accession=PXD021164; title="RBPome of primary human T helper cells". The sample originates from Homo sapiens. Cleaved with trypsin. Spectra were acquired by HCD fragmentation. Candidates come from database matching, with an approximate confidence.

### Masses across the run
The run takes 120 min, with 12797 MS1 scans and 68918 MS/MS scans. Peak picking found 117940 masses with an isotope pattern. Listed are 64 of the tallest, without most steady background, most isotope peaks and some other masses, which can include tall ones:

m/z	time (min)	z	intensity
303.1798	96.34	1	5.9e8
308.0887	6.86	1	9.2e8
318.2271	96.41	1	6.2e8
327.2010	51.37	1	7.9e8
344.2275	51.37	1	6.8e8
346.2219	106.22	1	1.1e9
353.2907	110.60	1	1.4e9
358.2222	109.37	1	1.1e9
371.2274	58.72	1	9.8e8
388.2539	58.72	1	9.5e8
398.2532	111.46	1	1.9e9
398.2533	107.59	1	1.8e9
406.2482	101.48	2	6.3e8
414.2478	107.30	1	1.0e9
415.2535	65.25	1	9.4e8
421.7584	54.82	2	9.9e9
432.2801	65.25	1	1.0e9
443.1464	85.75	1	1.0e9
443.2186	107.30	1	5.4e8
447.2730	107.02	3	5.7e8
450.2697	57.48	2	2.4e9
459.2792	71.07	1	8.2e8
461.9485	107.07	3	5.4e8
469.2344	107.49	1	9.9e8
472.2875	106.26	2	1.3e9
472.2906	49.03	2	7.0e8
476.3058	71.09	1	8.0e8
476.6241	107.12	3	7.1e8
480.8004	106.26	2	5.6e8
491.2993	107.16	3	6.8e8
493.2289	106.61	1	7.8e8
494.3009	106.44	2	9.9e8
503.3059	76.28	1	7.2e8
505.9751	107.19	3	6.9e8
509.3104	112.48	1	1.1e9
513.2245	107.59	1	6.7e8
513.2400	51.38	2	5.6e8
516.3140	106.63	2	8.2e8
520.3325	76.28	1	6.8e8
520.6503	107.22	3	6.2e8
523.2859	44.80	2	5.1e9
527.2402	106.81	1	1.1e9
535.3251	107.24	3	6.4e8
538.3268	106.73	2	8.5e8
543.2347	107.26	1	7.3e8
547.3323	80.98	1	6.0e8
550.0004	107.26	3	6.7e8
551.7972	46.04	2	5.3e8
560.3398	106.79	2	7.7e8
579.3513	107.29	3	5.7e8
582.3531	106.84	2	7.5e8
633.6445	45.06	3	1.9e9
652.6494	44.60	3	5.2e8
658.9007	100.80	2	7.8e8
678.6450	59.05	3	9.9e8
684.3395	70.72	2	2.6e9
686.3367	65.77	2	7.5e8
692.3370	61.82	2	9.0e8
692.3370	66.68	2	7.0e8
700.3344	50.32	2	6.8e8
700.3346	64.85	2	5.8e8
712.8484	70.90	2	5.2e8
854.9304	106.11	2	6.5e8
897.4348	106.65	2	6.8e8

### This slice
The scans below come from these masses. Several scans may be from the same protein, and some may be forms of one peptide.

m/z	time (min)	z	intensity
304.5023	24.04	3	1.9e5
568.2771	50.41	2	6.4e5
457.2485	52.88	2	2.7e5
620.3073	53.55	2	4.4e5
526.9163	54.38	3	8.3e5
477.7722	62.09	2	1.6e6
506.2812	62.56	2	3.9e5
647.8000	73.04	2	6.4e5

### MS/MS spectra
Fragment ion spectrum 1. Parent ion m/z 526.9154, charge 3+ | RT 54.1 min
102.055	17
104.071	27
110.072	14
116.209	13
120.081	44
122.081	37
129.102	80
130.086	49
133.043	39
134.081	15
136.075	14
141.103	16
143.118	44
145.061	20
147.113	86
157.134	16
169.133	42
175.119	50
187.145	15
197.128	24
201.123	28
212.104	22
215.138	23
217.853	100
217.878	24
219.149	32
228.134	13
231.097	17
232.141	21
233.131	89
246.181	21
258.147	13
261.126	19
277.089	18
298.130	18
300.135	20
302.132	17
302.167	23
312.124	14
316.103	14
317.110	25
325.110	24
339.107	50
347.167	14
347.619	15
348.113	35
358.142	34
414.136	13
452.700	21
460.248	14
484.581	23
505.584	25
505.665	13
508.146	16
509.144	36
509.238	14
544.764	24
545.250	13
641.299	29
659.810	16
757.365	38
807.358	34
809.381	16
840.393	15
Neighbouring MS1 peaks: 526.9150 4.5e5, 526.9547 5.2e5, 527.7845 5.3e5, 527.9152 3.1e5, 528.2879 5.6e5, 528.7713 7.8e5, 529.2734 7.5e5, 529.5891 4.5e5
Potential peptides:
- M[Oxidation]LTEAIM[Oxidation]HDC[Carbamidomethyl]VVK (high, 90%)
Protein: Eukaryotic translation initiation factor 4 gamma 1 (EIF4G1, Q04637) (or a close relative)
Identified fragments:
| m/z | ion |
|---|---|
| 102.055 | imm(E) |
| 110.072 | imm(H) |
| 129.102 | y(1)-H2O |
| 130.086 | y(1)-NH3 |
| 133.043 | imm(C(cam)) |
| 147.113 | y(1) |
| 197.128 | b(2)-CH4SO |
| 233.131 | a(2) |
| 246.181 | y(2) |
| 261.126 | b(2) |
| 302.132 | int(TEA) |
| 452.700 | y(7)^2 |
| 505.584 | prec-CH4SO^3 |
| 544.764 | y(9)^2 |
| 659.810 | y(11)^2 |
| 757.365 | y(6) |

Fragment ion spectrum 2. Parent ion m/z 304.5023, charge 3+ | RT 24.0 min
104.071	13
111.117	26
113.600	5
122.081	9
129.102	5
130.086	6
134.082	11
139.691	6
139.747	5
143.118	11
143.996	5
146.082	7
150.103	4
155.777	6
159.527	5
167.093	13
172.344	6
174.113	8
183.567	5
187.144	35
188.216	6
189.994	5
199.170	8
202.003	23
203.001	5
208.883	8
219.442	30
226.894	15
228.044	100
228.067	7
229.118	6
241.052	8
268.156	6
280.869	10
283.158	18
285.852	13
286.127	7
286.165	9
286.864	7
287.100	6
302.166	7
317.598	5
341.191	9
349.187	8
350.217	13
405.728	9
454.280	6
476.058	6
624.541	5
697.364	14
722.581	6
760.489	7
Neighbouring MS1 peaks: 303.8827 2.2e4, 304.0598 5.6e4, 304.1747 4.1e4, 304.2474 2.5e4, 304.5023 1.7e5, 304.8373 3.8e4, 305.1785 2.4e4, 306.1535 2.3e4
Potential peptides:
- TIDQIH[Carbamidomethyl]K (moderate, 70%)
Protein: Eukaryotic translation initiation factor 4 gamma 1 (EIF4G1, Q04637), if the peptide is right
Identified fragments:
| m/z | ion |
|---|---|
| 129.102 | y(1)-H2O |
| 130.086 | y(1)-NH3 |
| 187.144 | a(2) |
| 283.158 | y(4)-NH3^2 |
| 341.191 | y(2) |
| 349.187 | y(5)^2 |
| 405.728 | y(6)^2 |
| 454.280 | y(3) |
| 697.364 | y(5) |

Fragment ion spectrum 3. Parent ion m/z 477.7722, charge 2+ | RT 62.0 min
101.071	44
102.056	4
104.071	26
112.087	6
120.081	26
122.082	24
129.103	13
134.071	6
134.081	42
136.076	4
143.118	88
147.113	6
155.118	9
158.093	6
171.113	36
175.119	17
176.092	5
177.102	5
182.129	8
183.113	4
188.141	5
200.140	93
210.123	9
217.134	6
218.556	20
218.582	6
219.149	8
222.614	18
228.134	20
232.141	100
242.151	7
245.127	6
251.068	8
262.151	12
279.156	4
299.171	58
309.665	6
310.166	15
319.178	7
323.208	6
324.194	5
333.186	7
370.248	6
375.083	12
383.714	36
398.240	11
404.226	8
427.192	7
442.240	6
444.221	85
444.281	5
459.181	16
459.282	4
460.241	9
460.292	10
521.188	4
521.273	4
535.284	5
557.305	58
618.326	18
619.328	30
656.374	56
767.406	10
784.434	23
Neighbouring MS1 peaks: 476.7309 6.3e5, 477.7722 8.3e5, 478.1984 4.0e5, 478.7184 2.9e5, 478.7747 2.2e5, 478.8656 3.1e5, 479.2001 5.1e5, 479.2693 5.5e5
Potential peptides:
- GIQVLPDGR (very high, 99%)
Protein: CCR4-NOT transcription complex subunit 2 (CNOT2, Q9NZN8)
Identified fragments:
| m/z | ion |
|---|---|
| 101.071 | imm(Q) |
| 112.087 | imm(R-NH3) |
| 143.118 | a(2) |
| 158.093 | y(1)-NH3 |
| 171.113 | b(2) |
| 175.119 | y(1) |
| 200.140 | int(QV-CO) |
| 222.614 | y(4)^2 |
| 228.134 | int(QV) |
| 232.141 | y(2) |
| 242.151 | int(IQ) |
| 279.156 | y(5)^2 |
| 299.171 | b(3) |
| 370.248 | a(4) |
| 383.714 | y(7)-H2O^2 |
| 398.240 | b(4) |
| 427.192 | y(4)-NH3 |
| 444.221 | y(4) |
| 557.305 | y(5) |
| 656.374 | y(6) |
| 767.406 | y(7)-NH3 |
| 784.434 | y(7) |

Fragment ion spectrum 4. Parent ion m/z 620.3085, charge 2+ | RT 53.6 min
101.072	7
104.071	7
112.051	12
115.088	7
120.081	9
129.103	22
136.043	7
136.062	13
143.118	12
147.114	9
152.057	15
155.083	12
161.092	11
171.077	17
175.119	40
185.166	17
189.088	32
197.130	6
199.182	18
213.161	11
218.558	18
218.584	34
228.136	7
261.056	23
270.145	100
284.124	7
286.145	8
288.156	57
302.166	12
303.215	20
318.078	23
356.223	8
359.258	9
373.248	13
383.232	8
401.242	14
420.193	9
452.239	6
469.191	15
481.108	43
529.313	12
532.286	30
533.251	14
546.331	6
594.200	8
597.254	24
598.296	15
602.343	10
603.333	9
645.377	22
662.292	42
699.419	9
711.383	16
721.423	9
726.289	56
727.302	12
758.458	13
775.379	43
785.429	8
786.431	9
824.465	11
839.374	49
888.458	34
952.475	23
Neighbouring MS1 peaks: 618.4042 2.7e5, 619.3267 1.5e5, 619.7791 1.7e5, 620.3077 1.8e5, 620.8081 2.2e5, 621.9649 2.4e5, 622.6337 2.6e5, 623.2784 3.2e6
Potential peptides:
- TSVLLEQM[Oxidation]M[Oxidation]R (very high, 99%)
Protein: Regulator of nonsense transcripts 2 (UPF2, Q9HAU5)
Identified fragments:
| m/z | ion |
|---|---|
| 101.072 | imm(Q) |
| 161.092 | a(2) |
| 171.077 | b(2)-H2O |
| 175.119 | y(1) |
| 189.088 | b(2) |
| 270.145 | b(3)-H2O |
| 288.156 | b(3) |
| 373.248 | a(4) |
| 383.232 | b(4)-H2O |
| 401.242 | b(4) |
| 420.193 | y(6)^2 |
| 469.191 | y(3) |
| 533.251 | y(4)-CH4SO |
| 597.254 | y(4) |
| 662.292 | y(5)-CH4SO |
| 726.289 | y(5) |
| 775.379 | y(6)-CH4SO |
| 839.374 | y(6) |
| 888.458 | y(7)-CH4SO |
| 952.475 | y(7) |

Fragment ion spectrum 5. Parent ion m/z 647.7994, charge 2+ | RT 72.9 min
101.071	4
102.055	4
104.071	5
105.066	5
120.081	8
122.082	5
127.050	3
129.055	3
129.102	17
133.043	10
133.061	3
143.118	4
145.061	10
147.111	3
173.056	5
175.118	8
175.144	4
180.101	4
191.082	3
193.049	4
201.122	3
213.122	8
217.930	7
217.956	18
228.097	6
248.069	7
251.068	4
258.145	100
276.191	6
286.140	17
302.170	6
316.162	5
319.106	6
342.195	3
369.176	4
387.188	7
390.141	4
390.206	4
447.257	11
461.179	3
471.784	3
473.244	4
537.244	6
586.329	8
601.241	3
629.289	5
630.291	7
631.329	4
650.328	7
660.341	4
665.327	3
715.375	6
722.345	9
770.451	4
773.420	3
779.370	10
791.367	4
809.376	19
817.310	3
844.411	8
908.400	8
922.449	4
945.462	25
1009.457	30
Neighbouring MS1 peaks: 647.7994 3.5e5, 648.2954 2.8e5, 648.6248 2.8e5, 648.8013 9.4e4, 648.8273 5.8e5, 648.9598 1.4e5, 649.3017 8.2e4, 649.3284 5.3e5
Potential peptides:
- [Carbamidomethyl]-DITEEIM[Oxidation]SGAR (moderate, 75%)
- D[Carbamidomethyl]ITEEIM[Oxidation]SGAR (very low, 15%)
Protein: Eukaryotic translation initiation factor 4 gamma 1 (EIF4G1, Q04637)
Identified fragments (first sequence):
| m/z | ion |
|---|---|
| 102.055 | imm(E) |
| 145.061 | a(1) |
| 173.056 | b(1) |
| 175.118 | y(1) |
| 258.145 | a(2) |
| 286.140 | b(2) |
| 369.176 | b(3)-H2O |
| 387.188 | b(3) |
| 390.206 | y(4) |
| 473.244 | y(5)-CH4SO |
| 537.244 | y(5) |
| 586.329 | y(6)-CH4SO |
| 650.328 | y(6) |
| 715.375 | y(7)-CH4SO |
| 779.370 | y(7) |
| 844.411 | y(8)-CH4SO |
| 908.400 | y(8) |
| 945.462 | y(9)-CH4SO |
| 1009.457 | y(9) |

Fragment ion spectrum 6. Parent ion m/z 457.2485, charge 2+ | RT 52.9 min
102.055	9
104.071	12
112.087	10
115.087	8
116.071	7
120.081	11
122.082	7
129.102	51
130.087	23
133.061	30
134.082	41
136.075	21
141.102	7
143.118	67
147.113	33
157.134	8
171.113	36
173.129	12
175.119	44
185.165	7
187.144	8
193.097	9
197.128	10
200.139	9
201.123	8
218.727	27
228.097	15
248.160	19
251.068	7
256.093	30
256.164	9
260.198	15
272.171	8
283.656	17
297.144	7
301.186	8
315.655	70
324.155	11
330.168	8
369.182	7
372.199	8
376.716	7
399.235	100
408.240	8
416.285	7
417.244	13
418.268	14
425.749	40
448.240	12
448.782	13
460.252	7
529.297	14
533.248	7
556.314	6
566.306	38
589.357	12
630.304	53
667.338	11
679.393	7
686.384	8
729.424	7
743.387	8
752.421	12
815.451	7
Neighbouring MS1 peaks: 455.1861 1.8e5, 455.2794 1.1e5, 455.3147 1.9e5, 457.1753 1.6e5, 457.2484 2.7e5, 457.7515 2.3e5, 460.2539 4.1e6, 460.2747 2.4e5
Potential peptides:
- GILPM[Oxidation]NPR (very high, 99%)
Protein: CCR4-NOT transcription complex subunit 2 (CNOT2, Q9NZN8)
Identified fragments:
| m/z | ion |
|---|---|
| 112.087 | imm(R-NH3) |
| 143.118 | a(2) |
| 171.113 | b(2) |
| 175.119 | y(1) |
| 272.171 | y(2) |
| 283.656 | y(5)-CH4SO^2 |
| 315.655 | y(5)^2 |
| 372.199 | y(6)^2 |
| 448.240 | prec-H2O^2 |
| 533.248 | y(4) |
| 566.306 | y(5)-CH4SO |
| 630.304 | y(5) |
| 679.393 | y(6)-CH4SO |
| 743.387 | y(6) |

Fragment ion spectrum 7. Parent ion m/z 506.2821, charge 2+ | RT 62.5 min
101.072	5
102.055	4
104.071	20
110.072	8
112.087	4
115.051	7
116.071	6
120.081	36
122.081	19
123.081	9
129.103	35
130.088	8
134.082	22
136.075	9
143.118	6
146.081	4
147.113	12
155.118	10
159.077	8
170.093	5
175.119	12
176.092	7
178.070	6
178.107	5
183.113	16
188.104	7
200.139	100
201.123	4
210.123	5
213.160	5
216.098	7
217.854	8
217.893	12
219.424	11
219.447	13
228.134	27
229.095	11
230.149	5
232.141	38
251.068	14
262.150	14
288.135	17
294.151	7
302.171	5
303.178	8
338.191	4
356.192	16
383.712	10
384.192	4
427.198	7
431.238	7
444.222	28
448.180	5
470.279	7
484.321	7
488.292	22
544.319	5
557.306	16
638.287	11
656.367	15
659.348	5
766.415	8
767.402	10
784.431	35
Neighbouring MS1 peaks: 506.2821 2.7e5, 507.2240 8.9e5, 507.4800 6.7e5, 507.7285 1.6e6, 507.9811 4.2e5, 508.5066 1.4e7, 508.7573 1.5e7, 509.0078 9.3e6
Against scan 3, this peptide measures about 57.02 Da heavier. The peaks in common include that scan's y(1), y(2), y(4), y(5), y(6) and y(7). Shifted by that mass: that scan's b(2) to 228.134, b(3) to 356.192.
Potential peptides:
- [Carbamidomethyl]-GIQVLPDGR (high, 85%)
Protein: CCR4-NOT transcription complex subunit 2 (CNOT2, Q9NZN8)
Identified fragments:
| m/z | ion |
|---|---|
| 101.072 | imm(Q) |
| 112.087 | imm(R-NH3) |
| 115.051 | b(1) |
| 175.119 | y(1) |
| 200.139 | a(2) |
| 210.123 | b(2)-H2O |
| 213.160 | int(VL) |
| 228.134 | b(2) |
| 232.141 | y(2) |
| 356.192 | b(3) |
| 383.712 | y(7)-H2O^2 |
| 427.198 | y(4)-NH3 |
| 444.222 | y(4) |
| 557.306 | y(5) |
| 656.367 | y(6) |
| 766.415 | y(7)-H2O |
| 767.402 | y(7)-NH3 |
| 784.431 | y(7) |

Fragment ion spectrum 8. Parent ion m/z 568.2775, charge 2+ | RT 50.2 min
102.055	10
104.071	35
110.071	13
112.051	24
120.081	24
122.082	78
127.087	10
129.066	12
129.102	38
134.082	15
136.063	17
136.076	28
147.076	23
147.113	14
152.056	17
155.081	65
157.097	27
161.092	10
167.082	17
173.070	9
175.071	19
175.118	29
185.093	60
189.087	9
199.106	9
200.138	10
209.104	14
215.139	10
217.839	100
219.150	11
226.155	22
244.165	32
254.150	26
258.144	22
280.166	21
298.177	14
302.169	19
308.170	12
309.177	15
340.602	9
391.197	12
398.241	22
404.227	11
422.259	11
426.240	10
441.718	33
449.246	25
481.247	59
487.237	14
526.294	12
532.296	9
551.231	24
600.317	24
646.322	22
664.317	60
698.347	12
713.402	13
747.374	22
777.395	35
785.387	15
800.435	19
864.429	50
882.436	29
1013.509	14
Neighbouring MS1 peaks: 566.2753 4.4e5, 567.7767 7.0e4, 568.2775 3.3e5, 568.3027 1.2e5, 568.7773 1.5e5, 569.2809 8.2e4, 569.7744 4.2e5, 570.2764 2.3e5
Potential peptides:
- SSPSIIC[Carbamidomethyl]M[Oxidation]PK (very high, 99%)
Protein: CCR4-NOT transcription complex subunit 2 (CNOT2, Q9NZN8)
Identified fragments:
| m/z | ion |
|---|---|
| 129.102 | y(1)-H2O |
| 147.076 | a(2) |
| 147.113 | y(1) |
| 175.071 | b(2) |
| 226.155 | y(2)-H2O |
| 244.165 | y(2) |
| 280.166 | int(PSI-H2O) |
| 298.177 | int(PSI) |
| 391.197 | y(3) |
| 449.246 | y(8)-CH4SO^2 |
| 481.247 | y(8)^2 |
| 551.231 | y(4) |
| 600.317 | y(5)-CH4SO |
| 664.317 | y(5) |
| 713.402 | y(6)-CH4SO |
| 777.395 | y(6) |
| 800.435 | y(7)-CH4SO |
| 864.429 | y(7) |

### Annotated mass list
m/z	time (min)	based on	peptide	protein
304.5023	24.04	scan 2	TIDQIH[Carbamidomethyl]K (uncertain)	EIF4G1, if the peptide is right
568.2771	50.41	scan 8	SSPSIIC[Carbamidomethyl]M[Oxidation]PK	CNOT2
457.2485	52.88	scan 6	GILPM[Oxidation]NPR	CNOT2
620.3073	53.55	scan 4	TSVLLEQM[Oxidation]M[Oxidation]R	UPF2
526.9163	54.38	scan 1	M[Oxidation]LTEAIM[Oxidation]HDC[Carbamidomethyl]VVK	EIF4G1 (or a close relative)
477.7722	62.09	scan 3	GIQVLPDGR	CNOT2
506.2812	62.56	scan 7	[Carbamidomethyl]-GIQVLPDGR	CNOT2
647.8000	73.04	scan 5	[Carbamidomethyl]-DITEEIM[Oxidation]SGAR (site uncertain)	EIF4G1

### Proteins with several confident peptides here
- Scans 1 and 5: 2 peptides of Eukaryotic translation initiation factor 4 gamma 1 (EIF4G1, Q04637). These scans cover residues 191-201 and 910-922 of its 1599 residues. 1 of the peptides could also come from a close relative. Scan 2 may belong here too.
- Scans 3, 6, 7 and 8: 3 peptides of CCR4-NOT transcription complex subunit 2 (CNOT2, Q9NZN8). These scans cover residues 130-137, 169-178 and 334-342 of its 540 residues.